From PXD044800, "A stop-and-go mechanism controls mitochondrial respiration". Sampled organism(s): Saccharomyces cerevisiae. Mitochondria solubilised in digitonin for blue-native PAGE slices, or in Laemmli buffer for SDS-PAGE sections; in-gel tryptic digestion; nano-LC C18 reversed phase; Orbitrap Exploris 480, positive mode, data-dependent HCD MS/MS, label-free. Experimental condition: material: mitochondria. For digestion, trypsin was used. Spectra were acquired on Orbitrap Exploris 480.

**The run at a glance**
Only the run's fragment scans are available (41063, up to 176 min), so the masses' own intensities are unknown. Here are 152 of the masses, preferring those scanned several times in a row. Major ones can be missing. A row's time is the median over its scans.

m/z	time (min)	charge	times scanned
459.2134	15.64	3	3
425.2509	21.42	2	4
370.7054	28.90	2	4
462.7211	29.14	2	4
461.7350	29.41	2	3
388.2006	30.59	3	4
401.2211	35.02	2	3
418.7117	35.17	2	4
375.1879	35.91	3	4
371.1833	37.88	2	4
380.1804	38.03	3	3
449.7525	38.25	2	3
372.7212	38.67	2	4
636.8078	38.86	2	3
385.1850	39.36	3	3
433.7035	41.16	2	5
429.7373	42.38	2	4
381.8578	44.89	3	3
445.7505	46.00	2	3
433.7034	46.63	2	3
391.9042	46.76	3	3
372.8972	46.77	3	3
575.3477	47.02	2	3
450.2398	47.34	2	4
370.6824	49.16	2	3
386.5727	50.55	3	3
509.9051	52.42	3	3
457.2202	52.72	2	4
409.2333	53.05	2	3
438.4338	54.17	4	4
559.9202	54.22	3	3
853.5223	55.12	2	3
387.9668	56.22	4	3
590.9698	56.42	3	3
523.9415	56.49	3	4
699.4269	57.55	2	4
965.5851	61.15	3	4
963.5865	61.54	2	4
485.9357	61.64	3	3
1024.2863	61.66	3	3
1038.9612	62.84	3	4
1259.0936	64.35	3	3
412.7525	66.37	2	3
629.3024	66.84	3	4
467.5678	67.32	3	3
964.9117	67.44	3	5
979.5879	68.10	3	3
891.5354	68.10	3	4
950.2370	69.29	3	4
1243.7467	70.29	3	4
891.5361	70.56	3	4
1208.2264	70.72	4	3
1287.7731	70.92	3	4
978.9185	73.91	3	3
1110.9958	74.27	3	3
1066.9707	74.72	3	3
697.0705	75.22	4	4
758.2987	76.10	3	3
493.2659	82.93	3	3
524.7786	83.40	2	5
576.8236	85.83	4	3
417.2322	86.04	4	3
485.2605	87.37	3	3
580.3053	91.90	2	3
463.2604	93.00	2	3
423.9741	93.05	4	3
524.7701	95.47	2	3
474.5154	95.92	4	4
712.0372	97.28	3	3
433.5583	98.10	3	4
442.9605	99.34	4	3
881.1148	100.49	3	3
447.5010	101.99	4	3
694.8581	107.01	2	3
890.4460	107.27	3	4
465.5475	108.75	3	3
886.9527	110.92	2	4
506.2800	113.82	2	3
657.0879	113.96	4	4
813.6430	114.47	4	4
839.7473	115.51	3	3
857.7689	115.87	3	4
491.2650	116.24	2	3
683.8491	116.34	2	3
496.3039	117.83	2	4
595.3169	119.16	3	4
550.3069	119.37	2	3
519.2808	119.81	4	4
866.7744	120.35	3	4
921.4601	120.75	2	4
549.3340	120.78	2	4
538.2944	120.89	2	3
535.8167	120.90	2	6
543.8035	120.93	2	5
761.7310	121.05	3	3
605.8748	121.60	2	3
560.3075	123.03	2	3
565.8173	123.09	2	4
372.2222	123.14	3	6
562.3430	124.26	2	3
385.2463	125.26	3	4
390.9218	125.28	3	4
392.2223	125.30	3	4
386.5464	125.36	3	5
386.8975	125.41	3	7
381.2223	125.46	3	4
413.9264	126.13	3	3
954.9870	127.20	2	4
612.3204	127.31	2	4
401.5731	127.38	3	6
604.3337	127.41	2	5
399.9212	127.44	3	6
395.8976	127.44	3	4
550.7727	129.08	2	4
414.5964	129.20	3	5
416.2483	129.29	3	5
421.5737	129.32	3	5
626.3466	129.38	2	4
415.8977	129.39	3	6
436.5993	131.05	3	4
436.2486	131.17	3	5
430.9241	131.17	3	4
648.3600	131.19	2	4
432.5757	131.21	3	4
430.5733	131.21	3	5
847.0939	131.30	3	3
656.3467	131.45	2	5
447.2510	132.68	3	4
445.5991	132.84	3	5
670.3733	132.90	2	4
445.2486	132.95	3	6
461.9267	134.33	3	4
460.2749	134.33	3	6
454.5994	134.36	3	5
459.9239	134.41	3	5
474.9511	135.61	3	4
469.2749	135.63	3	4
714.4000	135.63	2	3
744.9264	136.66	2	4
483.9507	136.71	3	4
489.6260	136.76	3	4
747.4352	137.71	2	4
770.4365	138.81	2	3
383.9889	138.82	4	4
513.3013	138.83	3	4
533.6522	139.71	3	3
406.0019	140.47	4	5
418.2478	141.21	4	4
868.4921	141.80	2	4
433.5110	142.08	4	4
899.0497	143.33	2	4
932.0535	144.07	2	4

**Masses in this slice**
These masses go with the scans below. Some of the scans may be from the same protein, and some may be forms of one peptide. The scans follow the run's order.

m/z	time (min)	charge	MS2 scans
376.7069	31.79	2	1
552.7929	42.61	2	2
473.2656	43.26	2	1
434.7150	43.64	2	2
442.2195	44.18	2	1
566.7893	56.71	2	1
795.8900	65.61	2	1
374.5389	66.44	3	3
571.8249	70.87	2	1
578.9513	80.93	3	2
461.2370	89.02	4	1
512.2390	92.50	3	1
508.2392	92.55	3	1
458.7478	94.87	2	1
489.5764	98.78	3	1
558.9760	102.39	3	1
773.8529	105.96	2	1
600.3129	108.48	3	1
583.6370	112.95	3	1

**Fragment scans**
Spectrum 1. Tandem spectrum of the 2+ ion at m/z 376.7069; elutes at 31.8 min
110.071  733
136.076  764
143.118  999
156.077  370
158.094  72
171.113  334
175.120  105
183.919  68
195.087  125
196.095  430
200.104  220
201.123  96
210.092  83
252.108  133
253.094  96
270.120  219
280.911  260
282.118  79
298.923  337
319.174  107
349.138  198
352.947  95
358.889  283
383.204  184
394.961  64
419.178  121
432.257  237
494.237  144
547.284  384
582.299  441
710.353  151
Marked peaks: 110.071 imm(H) | 143.118 a2 | 156.077 y1 | 171.113 b2 | 200.104 int(AQ) | 252.108 y2-H2O | 253.094 y2-NH3 | 270.120 y2 | 383.204 y3 | 494.237 y4-NH3 | 582.299 y5
Best candidate: AVAQLNH
Confidence: 98%
Protein: D-lactate dehydrogenase [cytochrome] 1, mitochondrial (DLD1, P32891)

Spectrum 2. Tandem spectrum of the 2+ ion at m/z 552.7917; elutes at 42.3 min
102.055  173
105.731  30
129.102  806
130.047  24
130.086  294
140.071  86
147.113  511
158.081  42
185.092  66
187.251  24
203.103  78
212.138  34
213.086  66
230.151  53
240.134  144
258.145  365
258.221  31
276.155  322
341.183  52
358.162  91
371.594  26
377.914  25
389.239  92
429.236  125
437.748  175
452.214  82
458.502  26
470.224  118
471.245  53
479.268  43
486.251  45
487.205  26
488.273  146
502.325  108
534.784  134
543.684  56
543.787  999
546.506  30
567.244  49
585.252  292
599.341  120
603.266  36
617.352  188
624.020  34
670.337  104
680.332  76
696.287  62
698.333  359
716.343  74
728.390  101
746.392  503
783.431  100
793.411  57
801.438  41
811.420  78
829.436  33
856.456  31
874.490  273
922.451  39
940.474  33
Marked peaks: 102.055 a1 | 129.102 y1-H2O | 130.086 y1-NH3 | 147.113 y1 | 203.103 a2 | 212.138 int(TK-H2O) | 213.086 b2-H2O | 230.151 int(TK) | 258.145 y2-H2O | 276.155 y2 | 341.183 b3-H2O | 358.162 int(EDL) | 389.239 y3 | 429.236 y7-NH3^2 | 437.748 y7^2 | 470.224 b4-H2O | 471.245 int(EDLI) | 479.268 y8-H2O^2 | 488.273 y8^2 | 502.325 y4 | 543.787 precursor-H2O^2 | 585.252 b5-H2O | 599.341 y5-H2O | 603.266 b5 | 617.352 y5 | 698.333 b6-H2O | 716.343 b6 | 728.390 y6-H2O | 746.392 y6 | 801.438 a7 | 811.420 b7-H2O | 829.436 b7 | 874.490 y7 | 940.474 b8-H2O
Best candidate: ETKEDLIEK
Confidence: 99%
Protein: D-lactate dehydrogenase [cytochrome] 1, mitochondrial (DLD1, P32891)

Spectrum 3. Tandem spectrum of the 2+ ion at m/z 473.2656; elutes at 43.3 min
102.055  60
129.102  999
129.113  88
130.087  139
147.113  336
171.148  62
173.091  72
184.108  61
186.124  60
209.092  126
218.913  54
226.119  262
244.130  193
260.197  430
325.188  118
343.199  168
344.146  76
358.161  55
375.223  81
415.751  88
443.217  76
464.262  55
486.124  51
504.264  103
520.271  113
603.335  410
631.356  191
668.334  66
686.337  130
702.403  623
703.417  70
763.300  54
Marked peaks: 102.055 imm(E) | 129.102 y1-H2O | 130.087 y1-NH3 | 147.113 y1 | 226.119 b2-H2O | 244.130 b2 | 260.197 y2 | 325.188 b3-H2O | 343.199 b3 | 344.146 int(VED) | 358.161 int(EDL) | 375.223 y3 | 415.751 y7^2 | 443.217 int(VVED) | 464.262 precursor-H2O^2 | 504.264 y4 | 603.335 y5 | 668.334 b6-H2O | 686.337 b6 | 702.403 y6
Best candidate: DKVVEDLK
Confidence: 99%
Protein: D-lactate dehydrogenase [cytochrome] 1, mitochondrial (DLD1, P32891)

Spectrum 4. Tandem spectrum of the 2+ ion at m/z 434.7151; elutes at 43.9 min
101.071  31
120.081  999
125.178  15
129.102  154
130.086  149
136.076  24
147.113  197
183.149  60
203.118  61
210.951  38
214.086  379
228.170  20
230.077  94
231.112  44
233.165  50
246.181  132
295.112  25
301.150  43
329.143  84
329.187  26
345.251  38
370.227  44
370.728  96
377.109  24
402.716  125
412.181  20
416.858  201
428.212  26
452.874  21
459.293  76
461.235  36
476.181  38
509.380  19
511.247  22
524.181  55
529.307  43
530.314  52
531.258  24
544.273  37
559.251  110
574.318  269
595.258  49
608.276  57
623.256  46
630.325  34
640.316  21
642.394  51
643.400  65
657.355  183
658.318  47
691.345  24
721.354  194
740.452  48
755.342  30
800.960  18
Marked peaks: 120.081 imm(F) | 129.102 y1-H2O | 130.086 y1-NH3 | 147.113 y1 | 228.170 y2-H2O | 230.077 int(N[+0.9840]N) | 231.112 b2-CH4SO | 246.181 y2 | 295.112 b2 | 345.251 y3 | 402.716 precursor-CH4SO^2 | 428.212 int(N[+0.9840]NVV) | 459.293 y4 | 476.181 int(M[+15.9949]N[+0.9840]NV) | 524.181 b4 | 559.251 b5-CH4SO | 574.318 y5 | 595.258 a5 | 623.256 b5 | 657.355 y6-CH4SO | 658.318 b6-CH4SO | 721.354 y6
Best candidate: FM[+15.9949]N[+0.9840]NVVK
Confidence: 95%
Protein: D-lactate dehydrogenase [cytochrome] 1, mitochondrial (DLD1, P32891)

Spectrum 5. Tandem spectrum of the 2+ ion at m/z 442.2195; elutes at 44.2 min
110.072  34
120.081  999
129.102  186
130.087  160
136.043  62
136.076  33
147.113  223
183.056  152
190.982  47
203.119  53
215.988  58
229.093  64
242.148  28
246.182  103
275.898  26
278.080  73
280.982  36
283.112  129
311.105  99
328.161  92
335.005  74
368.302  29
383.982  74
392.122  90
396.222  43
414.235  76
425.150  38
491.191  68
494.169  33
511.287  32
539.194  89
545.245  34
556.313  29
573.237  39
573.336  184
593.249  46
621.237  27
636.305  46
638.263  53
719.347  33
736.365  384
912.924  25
Compared with scan 4, this peptide measures about 15.01 Da heavier. The peaks in common include scan 4's y1 and y2. Moved by the same mass: scan 4's b4 to 539.194, b5 to 638.263, y6 to 736.365.
Marked peaks: 120.081 imm(F) | 129.102 y1-H2O | 130.087 y1-NH3 | 147.113 y1 | 229.093 int(NN) | 246.182 y2 | 278.080 int(M[+31.9898]N) | 283.112 a2 | 311.105 b2 | 328.161 int(NNV) | 392.122 int(M[+31.9898]NN) | 425.150 b3 | 491.191 int(M[+31.9898]NNV) | 539.194 b4 | 556.313 y5-NH3 | 573.336 y5 | 621.237 b5-NH3 | 638.263 b5 | 719.347 y6-NH3 | 736.365 y6
Best candidate: FM[+31.9898]NNVVK
Confidence: 90%
Protein: D-lactate dehydrogenase [cytochrome] 1, mitochondrial (DLD1, P32891)

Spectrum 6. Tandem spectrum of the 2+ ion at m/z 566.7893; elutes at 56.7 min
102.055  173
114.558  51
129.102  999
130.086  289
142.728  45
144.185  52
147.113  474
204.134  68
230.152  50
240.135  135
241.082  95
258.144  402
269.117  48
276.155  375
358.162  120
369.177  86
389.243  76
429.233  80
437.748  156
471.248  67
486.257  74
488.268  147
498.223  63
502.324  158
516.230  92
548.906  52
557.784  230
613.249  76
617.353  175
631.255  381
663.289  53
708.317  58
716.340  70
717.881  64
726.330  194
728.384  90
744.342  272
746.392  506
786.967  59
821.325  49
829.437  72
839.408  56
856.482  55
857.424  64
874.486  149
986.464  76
Relative to scan 2, the neutral mass is about 28.00 Da heavier. Shared peaks include scan 2's y2, y3, y4, y5, y6, y7, y7^2 and y8^2. Moved by the same mass: scan 2's b5 to 631.255, b6 to 744.342, b7 to 857.424.
Marked peaks: 102.055 imm(E) | 129.102 y1-H2O | 130.086 y1-NH3 | 147.113 y1 | 230.152 int(TK) | 241.082 b2-H2O | 258.144 y2-H2O | 276.155 y2 | 358.162 int(EDL) | 369.177 b3-H2O | 389.243 y3 | 429.233 y7-NH3^2 | 437.748 y7^2 | 471.248 int(EDLI) | 486.257 int(KEDL) | 488.268 y8^2 | 498.223 b4-H2O | 502.324 y4 | 516.230 b4 | 557.784 precursor-H2O^2 | 613.249 b5-H2O | 617.353 y5 | 631.255 b5 | 716.340 a6 | 726.330 b6-H2O | 728.384 y6-H2O | 744.342 b6 | 746.392 y6 | 839.408 b7-H2O | 856.482 y7-H2O | 857.424 b7 | 874.486 y7 | 986.464 b8
Best candidate: [+27.9949]-ETKEDLIEK
Confidence: 90%
Protein: D-lactate dehydrogenase [cytochrome] 1, mitochondrial (DLD1, P32891)

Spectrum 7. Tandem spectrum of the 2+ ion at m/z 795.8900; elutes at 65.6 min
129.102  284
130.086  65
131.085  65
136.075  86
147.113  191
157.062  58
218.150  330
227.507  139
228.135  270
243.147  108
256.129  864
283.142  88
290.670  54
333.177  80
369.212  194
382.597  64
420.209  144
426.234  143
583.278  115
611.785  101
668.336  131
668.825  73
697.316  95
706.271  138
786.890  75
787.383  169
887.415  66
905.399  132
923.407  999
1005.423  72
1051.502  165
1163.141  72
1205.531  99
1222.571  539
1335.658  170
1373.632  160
Marked peaks: 129.102 y1-H2O | 130.086 y1-NH3 | 136.075 imm(Y) | 147.113 y1 | 157.062 b1 | 218.150 y2 | 228.135 a2 | 243.147 int(NK) | 256.129 b2 | 333.177 y3 | 369.212 b3 | 420.209 y4 | 426.234 b4 | 583.278 y5 | 611.785 y11^2 | 668.336 y12^2 | 697.316 y6 | 706.271 int(PENYSD) | 786.890 precursor-H2O^2 | 787.383 precursor-NH3^2 | 905.399 y8-H2O | 923.407 y8 | 1051.502 y9 | 1205.531 y11-NH3 | 1222.571 y11 | 1335.658 y12 | 1373.632 b12
Best candidate: [+27.9949]-QVLGNKPENYSDAK
Confidence: 90%
Protein: D-lactate dehydrogenase [cytochrome] 1, mitochondrial (DLD1, P32891)

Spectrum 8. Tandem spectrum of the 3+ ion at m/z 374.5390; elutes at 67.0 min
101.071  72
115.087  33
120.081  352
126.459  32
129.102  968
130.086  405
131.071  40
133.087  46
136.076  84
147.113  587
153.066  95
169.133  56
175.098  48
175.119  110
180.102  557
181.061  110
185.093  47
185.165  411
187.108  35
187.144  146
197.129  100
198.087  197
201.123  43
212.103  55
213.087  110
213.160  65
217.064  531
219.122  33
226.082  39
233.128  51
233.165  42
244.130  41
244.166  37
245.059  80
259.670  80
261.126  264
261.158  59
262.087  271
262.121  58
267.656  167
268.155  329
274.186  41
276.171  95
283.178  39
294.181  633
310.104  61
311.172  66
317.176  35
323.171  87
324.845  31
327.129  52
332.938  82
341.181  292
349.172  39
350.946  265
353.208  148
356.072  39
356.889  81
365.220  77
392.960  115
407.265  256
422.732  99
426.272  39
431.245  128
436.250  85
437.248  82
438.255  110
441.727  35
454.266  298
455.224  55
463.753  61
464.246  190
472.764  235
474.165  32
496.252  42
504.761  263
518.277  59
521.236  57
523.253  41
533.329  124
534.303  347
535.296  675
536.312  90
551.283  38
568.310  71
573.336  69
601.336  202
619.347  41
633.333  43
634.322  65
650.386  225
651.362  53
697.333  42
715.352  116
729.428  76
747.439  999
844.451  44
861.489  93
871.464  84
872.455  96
Marked peaks: 120.081 imm(F) | 129.102 y1-H2O | 130.086 y1-NH3 | 147.113 y1 | 197.129 b2-CH4SO | 259.670 y4-NH3^2 | 261.126 b2 | 276.171 y2-H2O | 294.181 y2 | 311.172 b3-CH4SO | 327.129 int(NPD) | 341.181 int(PDK) | 349.172 b6-H2O^2 | 353.208 precursor-CH4SO^3 | 365.220 y6-H2O^2 | 407.265 y3 | 422.732 y7-NH3^2 | 431.245 y7^2 | 454.266 int(PDKI) | 455.224 int(NPDK) | 472.764 y8-CH4SO^2 | 474.165 int(M[+15.9949]NPD) | 496.252 y8-NH3^2 | 504.761 y8^2 | 523.253 b5-CH4SO | 601.336 int(PDKIF) | 650.386 y5 | 697.333 b6-H2O | 729.428 y6-H2O | 747.439 y6 | 844.451 y7-NH3 | 861.489 y7
Best candidate: IM[+15.9949]NPDKIFK
Confidence: 99%
Protein: D-lactate dehydrogenase [cytochrome] 1, mitochondrial (DLD1, P32891)

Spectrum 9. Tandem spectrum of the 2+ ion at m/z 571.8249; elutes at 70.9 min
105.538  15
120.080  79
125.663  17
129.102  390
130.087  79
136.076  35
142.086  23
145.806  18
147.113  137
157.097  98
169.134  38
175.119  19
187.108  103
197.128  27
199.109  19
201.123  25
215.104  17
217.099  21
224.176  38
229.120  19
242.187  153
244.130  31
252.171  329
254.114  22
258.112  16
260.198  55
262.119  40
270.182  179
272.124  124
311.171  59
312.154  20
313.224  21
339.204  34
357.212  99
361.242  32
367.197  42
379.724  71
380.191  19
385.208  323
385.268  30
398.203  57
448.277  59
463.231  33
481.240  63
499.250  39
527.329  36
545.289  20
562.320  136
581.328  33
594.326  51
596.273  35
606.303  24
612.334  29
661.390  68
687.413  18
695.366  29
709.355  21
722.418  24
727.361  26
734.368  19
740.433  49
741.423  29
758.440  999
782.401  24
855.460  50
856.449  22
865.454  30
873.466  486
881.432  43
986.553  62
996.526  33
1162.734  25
Marked peaks: 129.102 a1 | 130.087 y1-NH3 | 147.113 y1 | 157.097 b1 | 169.134 int(PV-CO) | 197.128 int(PV) | 201.123 int(ID-CO) | 229.120 int(ID) | 242.187 a2 | 252.171 b2-H2O | 260.198 y2 | 270.182 b2 | 311.171 int(PVN) | 312.154 int(DPV) | 357.212 a3 | 361.242 y3 | 367.197 b3-H2O | 379.724 y7^2 | 385.208 b3 | 398.203 int(PVNS) | 448.277 y4 | 499.250 int(PVNST) | 545.289 y5-NH3 | 562.320 y5 | 581.328 b5 | 612.334 int(PVNSTL) | 661.390 y6 | 695.366 b6 | 740.433 y7-H2O | 741.423 y7-NH3 | 758.440 y7 | 782.401 b7 | 855.460 y8-H2O | 856.449 y8-NH3 | 873.466 y8 | 986.553 y9 | 996.526 b9
Best candidate: [+27.9949]-KIDPVNSTLK
Confidence: 85%
Also possible: anything else - 15%
Protein: D-lactate dehydrogenase [cytochrome] 1, mitochondrial (DLD1, P32891)

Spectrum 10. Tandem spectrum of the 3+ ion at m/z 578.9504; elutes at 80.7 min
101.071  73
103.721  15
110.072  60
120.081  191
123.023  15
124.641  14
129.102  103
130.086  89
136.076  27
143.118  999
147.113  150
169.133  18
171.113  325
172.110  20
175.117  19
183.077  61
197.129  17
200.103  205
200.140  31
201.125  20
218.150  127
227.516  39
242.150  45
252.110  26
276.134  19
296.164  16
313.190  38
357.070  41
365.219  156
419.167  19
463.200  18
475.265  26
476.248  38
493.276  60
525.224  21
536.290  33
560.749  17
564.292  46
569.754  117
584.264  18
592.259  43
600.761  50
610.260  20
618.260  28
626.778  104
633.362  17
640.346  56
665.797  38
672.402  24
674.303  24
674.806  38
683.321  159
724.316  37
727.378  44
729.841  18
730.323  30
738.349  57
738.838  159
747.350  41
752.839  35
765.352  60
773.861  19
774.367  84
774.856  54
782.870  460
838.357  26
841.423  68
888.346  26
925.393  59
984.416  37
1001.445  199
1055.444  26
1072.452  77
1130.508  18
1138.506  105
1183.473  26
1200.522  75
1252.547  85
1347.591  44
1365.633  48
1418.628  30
Relative to scan 1, the neutral mass is about 982.43 Da heavier. Recurring here: that scan's b2. Shifted by that mass: that scan's y1 to 1138.506 (y9 here), y2 to 1252.547 (y10 here), y3 to 1365.633 (y11 here).
Marked peaks: 101.071 imm(Q) | 110.072 imm(H) | 120.081 imm(F) | 129.102 y1-H2O | 130.086 y1-NH3 | 143.118 a2 | 147.113 y1 | 171.113 b2 | 172.110 int(AQ-CO) | 200.103 int(AQ) | 200.140 y2-H2O | 201.125 y2-NH3 | 218.150 y2 | 242.150 b3 | 252.110 int(NH) | 276.134 int(FQ) | 313.190 int(AQL) | 365.219 y3 | 475.265 y4-H2O | 476.248 y4-NH3 | 493.276 y4 | 525.224 int(LNHC[+57.0215]) | 560.749 y9-H2O^2 | 569.754 y9^2 | 618.260 y10-NH3^2 | 626.778 y10^2 | 640.346 y5 | 674.806 y11-NH3^2 | 683.321 y11^2 | 727.378 y6 | 738.349 y12-H2O^2 | 738.838 y12-NH3^2 | 747.350 y12^2 | 773.861 y13-H2O^2 | 774.367 y13-NH3^2 | 782.870 y13^2 | 841.423 y7 | 984.416 y8-NH3 | 1001.445 y8 | 1138.506 y9 | 1252.547 y10 | 1365.633 y11
Best candidate: AVAQLNHC[+57.0215]NSFQFAK
Confidence: 99%
Protein: D-lactate dehydrogenase [cytochrome] 1, mitochondrial (DLD1, P32891)

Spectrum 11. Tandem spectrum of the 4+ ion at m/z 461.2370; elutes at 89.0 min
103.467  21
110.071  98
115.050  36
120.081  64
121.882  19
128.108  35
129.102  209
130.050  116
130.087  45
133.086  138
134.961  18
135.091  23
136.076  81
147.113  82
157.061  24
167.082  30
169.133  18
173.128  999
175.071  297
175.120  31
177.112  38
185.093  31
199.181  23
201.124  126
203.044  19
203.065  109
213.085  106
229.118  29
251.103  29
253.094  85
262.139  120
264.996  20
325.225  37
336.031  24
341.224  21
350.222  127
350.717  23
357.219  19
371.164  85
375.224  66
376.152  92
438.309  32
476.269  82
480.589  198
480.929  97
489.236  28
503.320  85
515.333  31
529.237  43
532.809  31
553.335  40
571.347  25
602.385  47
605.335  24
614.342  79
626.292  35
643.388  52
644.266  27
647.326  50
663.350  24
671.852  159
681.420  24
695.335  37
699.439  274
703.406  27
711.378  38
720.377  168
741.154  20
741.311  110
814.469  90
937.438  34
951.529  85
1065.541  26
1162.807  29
Marked peaks: 110.071 imm(H) | 129.102 y1-H2O | 130.087 y1-NH3 | 136.076 imm(Y) | 147.113 y1 | 167.082 int(SP-H2O) | 173.128 a2 | 175.071 int(DS-CO) | 185.093 int(SP) | 201.124 b2 | 203.065 int(DS) | 213.085 int(PD) | 229.118 int(LD) | 253.094 int(HD) | 262.139 y2 | 325.225 int(PVK) | 341.224 y6-H2O^2 | 350.222 y6^2 | 357.219 y3-H2O | 375.224 y3 | 376.152 int(PDY) | 438.309 int(PVKI) | 476.269 y8^2 | 480.589 y12^3 | 489.236 int(PDYL) | 503.320 y4 | 529.237 int(DYLH) | 532.809 y9^2 | 553.335 int(PVKID) | 602.385 y5 | 605.335 y10-H2O^2 | 614.342 y10^2 | 626.292 int(PDYLH) | 663.350 y11-NH3^2 | 671.852 y11^2 | 681.420 y6-H2O | 699.439 y6 | 711.378 y12-H2O^2 | 720.377 y12^2 | 814.469 y7 | 951.529 y8
Best candidate: SLDSPDYLHDPVKIDK
Confidence: 99%
Protein: D-lactate dehydrogenase [cytochrome] 1, mitochondrial (DLD1, P32891)

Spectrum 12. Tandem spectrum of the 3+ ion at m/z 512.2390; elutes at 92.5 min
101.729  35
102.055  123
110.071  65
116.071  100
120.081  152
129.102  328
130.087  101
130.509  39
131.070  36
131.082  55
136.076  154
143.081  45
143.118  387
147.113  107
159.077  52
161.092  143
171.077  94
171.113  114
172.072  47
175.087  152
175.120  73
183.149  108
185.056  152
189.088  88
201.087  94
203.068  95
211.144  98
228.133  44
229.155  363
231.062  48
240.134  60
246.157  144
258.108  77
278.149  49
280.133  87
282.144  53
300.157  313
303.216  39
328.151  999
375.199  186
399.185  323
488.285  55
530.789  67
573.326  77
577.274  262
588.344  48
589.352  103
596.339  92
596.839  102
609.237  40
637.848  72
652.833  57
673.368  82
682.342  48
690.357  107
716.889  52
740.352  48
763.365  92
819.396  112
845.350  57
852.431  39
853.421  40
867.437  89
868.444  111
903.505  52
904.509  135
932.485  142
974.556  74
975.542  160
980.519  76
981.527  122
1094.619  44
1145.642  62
Marked peaks: 102.055 imm(E) | 175.120 y1 | 203.068 a2 | 231.062 b2 | 246.157 y2 | 280.133 y4-H2O^2 | 375.199 y3 | 530.789 y8^2 | 577.274 y4 | 652.833 y10^2 | 690.357 y5 | 819.396 y6 | 845.350 b7 | 932.485 y7
Best candidate: DDDEKLELW[+15.9949]EAR
Confidence: 90%
Protein: D-lactate dehydrogenase [cytochrome] 1, mitochondrial (DLD1, P32891)

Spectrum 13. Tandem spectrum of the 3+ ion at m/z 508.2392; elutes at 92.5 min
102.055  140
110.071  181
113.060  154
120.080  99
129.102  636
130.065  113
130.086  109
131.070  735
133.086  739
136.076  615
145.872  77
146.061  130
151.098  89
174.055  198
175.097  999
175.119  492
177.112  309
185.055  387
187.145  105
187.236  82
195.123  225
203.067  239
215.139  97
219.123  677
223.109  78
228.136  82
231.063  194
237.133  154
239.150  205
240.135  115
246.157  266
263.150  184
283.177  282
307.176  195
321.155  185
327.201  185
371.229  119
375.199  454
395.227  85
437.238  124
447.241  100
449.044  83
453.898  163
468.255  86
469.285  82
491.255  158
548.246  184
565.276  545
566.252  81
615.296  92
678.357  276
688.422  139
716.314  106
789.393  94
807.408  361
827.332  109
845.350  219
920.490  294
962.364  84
Relative to scan 12, the neutral mass is about 12.00 Da lighter. The peaks in common include scan 12's b2, b7, y1, y2 and y3. Moved by the same mass: scan 12's y4 to 565.276, y5 to 678.357, y6 to 807.408, y7 to 920.490.
Marked peaks: 102.055 imm(E) | 175.119 y1 | 203.067 a2 | 231.063 b2 | 246.157 y2 | 371.229 int(EKL) | 375.199 y3 | 548.246 y4-NH3 | 565.276 y4 | 566.252 b9-NH3^2 | 678.357 y5 | 716.314 b6 | 789.393 y6-H2O | 807.408 y6 | 827.332 b7-H2O | 845.350 b7 | 920.490 y7
Best candidate: DDDEKLELW[+3.9949]EAR
Confidence: 90%
Protein: D-lactate dehydrogenase [cytochrome] 1, mitochondrial (DLD1, P32891)

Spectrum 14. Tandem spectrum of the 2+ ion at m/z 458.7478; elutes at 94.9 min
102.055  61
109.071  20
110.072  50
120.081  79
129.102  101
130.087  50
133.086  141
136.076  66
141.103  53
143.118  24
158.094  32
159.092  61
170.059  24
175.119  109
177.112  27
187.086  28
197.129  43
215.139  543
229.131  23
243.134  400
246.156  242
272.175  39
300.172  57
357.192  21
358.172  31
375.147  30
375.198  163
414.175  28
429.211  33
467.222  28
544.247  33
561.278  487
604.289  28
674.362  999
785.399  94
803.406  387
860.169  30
Compared with scan 13, the neutral mass is about 606.21 Da lighter. Recurring here: scan 13's y1, y2 and y3.
Marked peaks: 102.055 imm(E) | 158.094 y1-NH3 | 159.092 imm(W) | 175.119 y1 | 215.139 a2 | 229.131 y2-NH3 | 243.134 b2 | 246.156 y2 | 272.175 int(LW-CO) | 300.172 int(LW) | 358.172 y3-NH3 | 375.198 y3 | 429.211 int(ELW) | 544.247 y4-NH3 | 561.278 y4 | 674.362 y5 | 785.399 y6-H2O | 803.406 y6
Best candidate: LELWEAR
Confidence: 99%
Protein: D-lactate dehydrogenase [cytochrome] 1, mitochondrial (DLD1, P32891)

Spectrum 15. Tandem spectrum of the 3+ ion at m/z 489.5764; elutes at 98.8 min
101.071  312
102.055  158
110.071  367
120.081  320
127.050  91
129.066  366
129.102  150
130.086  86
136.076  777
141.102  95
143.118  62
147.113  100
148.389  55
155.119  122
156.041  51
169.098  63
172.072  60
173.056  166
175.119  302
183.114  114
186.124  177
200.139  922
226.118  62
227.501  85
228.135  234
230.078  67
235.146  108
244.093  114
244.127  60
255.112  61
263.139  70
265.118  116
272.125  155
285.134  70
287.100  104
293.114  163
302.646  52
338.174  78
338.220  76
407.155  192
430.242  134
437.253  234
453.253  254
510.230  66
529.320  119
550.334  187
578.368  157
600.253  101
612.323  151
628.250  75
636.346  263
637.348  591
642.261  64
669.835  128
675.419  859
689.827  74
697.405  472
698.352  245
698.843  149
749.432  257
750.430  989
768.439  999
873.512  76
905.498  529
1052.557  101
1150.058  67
Marked peaks: 101.071 a2 | 110.071 imm(H) | 120.081 imm(F) | 129.066 b2 | 136.076 imm(Y) | 172.072 int(GN) | 173.056 int(GD) | 175.119 y1 | 230.078 int(GDG) | 235.146 int(VY-CO) | 244.093 b3 | 263.139 int(VY) | 285.134 int(FH) | 287.100 int(DGN) | 437.253 y3 | 453.253 y7^2 | 550.334 y4 | 612.323 y10^2 | 669.835 y11^2 | 689.827 y12-NH3^2 | 697.405 y5 | 698.352 y12^2 | 768.439 y6 | 905.498 y7 | 1052.557 y8
Best candidate: AGDGNFHAFIVYR
Confidence: 99%
Protein: D-lactate dehydrogenase [cytochrome] 1, mitochondrial (DLD1, P32891)

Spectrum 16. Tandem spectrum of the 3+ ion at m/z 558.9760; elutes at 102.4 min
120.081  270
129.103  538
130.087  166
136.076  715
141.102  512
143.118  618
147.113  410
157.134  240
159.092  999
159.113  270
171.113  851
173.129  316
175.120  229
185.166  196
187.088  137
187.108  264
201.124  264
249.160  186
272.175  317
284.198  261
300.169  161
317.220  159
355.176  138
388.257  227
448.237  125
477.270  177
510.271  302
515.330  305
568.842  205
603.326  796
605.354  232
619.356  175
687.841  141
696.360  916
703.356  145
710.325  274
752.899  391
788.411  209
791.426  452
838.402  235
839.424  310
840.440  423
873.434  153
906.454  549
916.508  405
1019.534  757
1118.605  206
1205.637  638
Marked peaks: 129.103 y1-H2O | 130.087 y1-NH3 | 143.118 a2 | 147.113 y1 | 159.092 imm(W) | 171.113 b2 | 187.108 y3-NH3^2 | 272.175 int(LW-CO) | 284.198 b3 | 300.169 int(LW) | 477.270 y4 | 510.271 y9^2 | 603.326 y11^2 | 605.354 y5 | 687.841 y12-NH3^2 | 696.360 y12^2 | 703.356 y6-NH3 | 752.899 y13^2 | 788.411 y14^2 | 791.426 y7 | 906.454 y8 | 1019.534 y9 | 1118.605 y10 | 1205.637 y11
Best candidate: VALWSVLDADKSKDK
Confidence: 99%
Protein: D-lactate dehydrogenase [cytochrome] 1, mitochondrial (DLD1, P32891)

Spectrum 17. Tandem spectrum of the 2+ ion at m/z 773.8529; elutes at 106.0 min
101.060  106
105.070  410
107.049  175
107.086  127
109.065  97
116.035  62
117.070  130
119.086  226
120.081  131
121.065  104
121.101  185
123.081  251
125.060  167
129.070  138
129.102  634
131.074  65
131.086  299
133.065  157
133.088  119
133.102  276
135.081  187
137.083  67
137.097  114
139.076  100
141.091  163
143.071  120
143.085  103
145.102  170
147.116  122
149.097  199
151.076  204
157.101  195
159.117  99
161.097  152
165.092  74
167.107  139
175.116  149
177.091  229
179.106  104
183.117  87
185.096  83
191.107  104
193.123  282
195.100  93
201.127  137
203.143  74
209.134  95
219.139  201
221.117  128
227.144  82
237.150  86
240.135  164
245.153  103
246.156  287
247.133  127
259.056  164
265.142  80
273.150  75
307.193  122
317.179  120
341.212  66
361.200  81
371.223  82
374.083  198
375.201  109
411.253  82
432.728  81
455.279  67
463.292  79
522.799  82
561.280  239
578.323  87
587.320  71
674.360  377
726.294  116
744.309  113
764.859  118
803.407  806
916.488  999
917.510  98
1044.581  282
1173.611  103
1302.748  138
Compared with scan 12, this peptide measures about 12.00 Da heavier. Recurring here: that scan's y1, y2 and y3.
Marked peaks: 116.035 a1 | 175.116 y1 | 246.156 y2 | 259.056 b2 | 374.083 b3 | 375.201 y3 | 522.799 y8^2 | 561.280 y4 | 587.320 y9^2 | 674.360 y5 | 726.294 b6-H2O | 744.309 b6 | 764.859 precursor-H2O^2 | 803.407 y6 | 916.488 y7 | 1044.581 y8 | 1173.611 y9
Best candidate: [+27.9949]-DDDEKLELWEAR
Confidence: 85%
Also possible: anything else - 15%
Protein: D-lactate dehydrogenase [cytochrome] 1, mitochondrial (DLD1, P32891)

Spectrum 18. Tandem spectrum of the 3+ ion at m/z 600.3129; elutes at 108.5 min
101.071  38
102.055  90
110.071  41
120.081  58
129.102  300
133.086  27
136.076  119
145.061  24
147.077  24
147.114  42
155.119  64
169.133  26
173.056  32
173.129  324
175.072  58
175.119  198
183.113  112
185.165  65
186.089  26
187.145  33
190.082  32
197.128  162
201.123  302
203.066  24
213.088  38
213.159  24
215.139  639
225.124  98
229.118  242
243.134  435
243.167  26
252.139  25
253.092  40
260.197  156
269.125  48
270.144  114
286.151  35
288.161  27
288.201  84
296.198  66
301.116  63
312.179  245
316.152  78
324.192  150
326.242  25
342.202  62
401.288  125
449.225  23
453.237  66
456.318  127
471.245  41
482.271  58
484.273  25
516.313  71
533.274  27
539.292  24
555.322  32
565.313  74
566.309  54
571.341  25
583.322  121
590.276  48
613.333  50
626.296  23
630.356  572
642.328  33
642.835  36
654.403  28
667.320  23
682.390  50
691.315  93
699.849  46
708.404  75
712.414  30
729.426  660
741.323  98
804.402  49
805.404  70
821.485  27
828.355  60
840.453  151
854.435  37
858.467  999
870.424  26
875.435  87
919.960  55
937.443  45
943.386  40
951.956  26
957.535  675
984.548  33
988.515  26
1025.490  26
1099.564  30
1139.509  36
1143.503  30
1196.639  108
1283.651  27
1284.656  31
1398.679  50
Marked peaks: 110.071 imm(H) | 136.076 imm(Y) | 173.129 a2 | 183.113 b2-H2O | 201.123 b2 | 243.167 y2-NH3 | 260.197 y2 | 270.144 b3-H2O | 456.318 y4 | 484.273 y8-NH3^2 | 571.341 y5 | 642.328 y11^2 | 642.835 y11^2 M+1 | 699.849 y12^2 | 708.404 y6 | 821.485 y7 | 984.548 y8 | 1099.564 y9 | 1196.639 y10 | 1283.651 y11 | 1284.656 y11 M+1 | 1398.679 y12
Best candidate: LSSLDSPDYLHDPVKI
Confidence: 99%
Protein: D-lactate dehydrogenase [cytochrome] 1, mitochondrial (DLD1, P32891)

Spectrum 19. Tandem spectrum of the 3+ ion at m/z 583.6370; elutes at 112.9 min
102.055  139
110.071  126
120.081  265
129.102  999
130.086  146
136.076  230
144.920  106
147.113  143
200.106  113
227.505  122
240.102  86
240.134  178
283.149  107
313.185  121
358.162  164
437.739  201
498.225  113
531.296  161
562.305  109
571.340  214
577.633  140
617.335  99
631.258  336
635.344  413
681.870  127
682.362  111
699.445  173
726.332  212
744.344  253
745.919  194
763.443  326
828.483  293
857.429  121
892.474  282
Compared with scan 6, the neutral mass is about 616.33 Da heavier. The peaks in common include scan 6's b5, b6, b7 and y1. Shifted by that mass, divided by the ion's charge: scan 6's y2 to 892.474 (y7 here), y7^2 to 745.919 (y12^2 here).
Marked peaks: 102.055 imm(E) | 129.102 y1-H2O | 130.086 y1-NH3 | 147.113 y1 | 358.162 int(EDL) | 437.739 y7-H2O^2 | 498.225 b4-H2O | 531.296 y13^3 | 562.305 precursor-CH4SO^3 | 577.633 precursor-H2O^3 | 617.335 y10^2 | 631.258 b5 | 635.344 y5 | 681.870 y11^2 | 699.445 y6-CH4SO | 726.332 b6-H2O | 744.344 b6 | 745.919 y12^2 | 763.443 y6 | 828.483 y7-CH4SO | 857.429 b7 | 892.474 y7
Best candidate: [+27.9949]-ETKEDLIEKLEM[+15.9949]VK
Confidence: 80%
Also possible: ET[+27.9949]KEDLIEKLEM[+15.9949]VK - 5%; anything else - 15%
Protein: D-lactate dehydrogenase [cytochrome] 1, mitochondrial (DLD1, P32891)

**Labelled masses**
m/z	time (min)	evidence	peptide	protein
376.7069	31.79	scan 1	AVAQLNH	DLD1
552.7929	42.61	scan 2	ETKEDLIEK	DLD1
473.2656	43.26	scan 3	DKVVEDLK	DLD1
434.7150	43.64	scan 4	FM[+15.9949]N[+0.9840]NVVK	DLD1
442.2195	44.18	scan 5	FM[+31.9898]NNVVK	DLD1
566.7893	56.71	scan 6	[+27.9949]-ETKEDLIEK	DLD1
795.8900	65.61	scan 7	[+27.9949]-QVLGNKPENYSDAK	DLD1
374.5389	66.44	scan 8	IM[+15.9949]NPDKIFK	DLD1
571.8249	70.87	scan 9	[+27.9949]-KIDPVNSTLK	DLD1
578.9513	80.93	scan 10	AVAQLNHC[+57.0215]NSFQFAK	DLD1
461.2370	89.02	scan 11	SLDSPDYLHDPVKIDK	DLD1
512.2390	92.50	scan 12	DDDEKLELW[+15.9949]EAR	DLD1
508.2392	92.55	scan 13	DDDEKLELW[+3.9949]EAR	DLD1
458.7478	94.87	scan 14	LELWEAR	DLD1
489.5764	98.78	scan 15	AGDGNFHAFIVYR	DLD1
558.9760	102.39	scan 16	VALWSVLDADKSKDK	DLD1
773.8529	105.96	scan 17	[+27.9949]-DDDEKLELWEAR	DLD1
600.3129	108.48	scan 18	LSSLDSPDYLHDPVKI	DLD1
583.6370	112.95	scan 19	[+27.9949]-ETKEDLIEKLEM[+15.9949]VK (site uncertain)	DLD1

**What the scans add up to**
- Scans 1, 2, 3, 4, 5, 6, 7, 8, 9, 10, 11, 12, 13, 14, 15, 16, 17, 18 and 19: 15 peptides of D-lactate dehydrogenase [cytochrome] 1, mitochondrial (DLD1, P32891). These scans cover residues 68-129, 206-212, 410-436, 438-452, 492-504 and 568-576 of its 587 residues.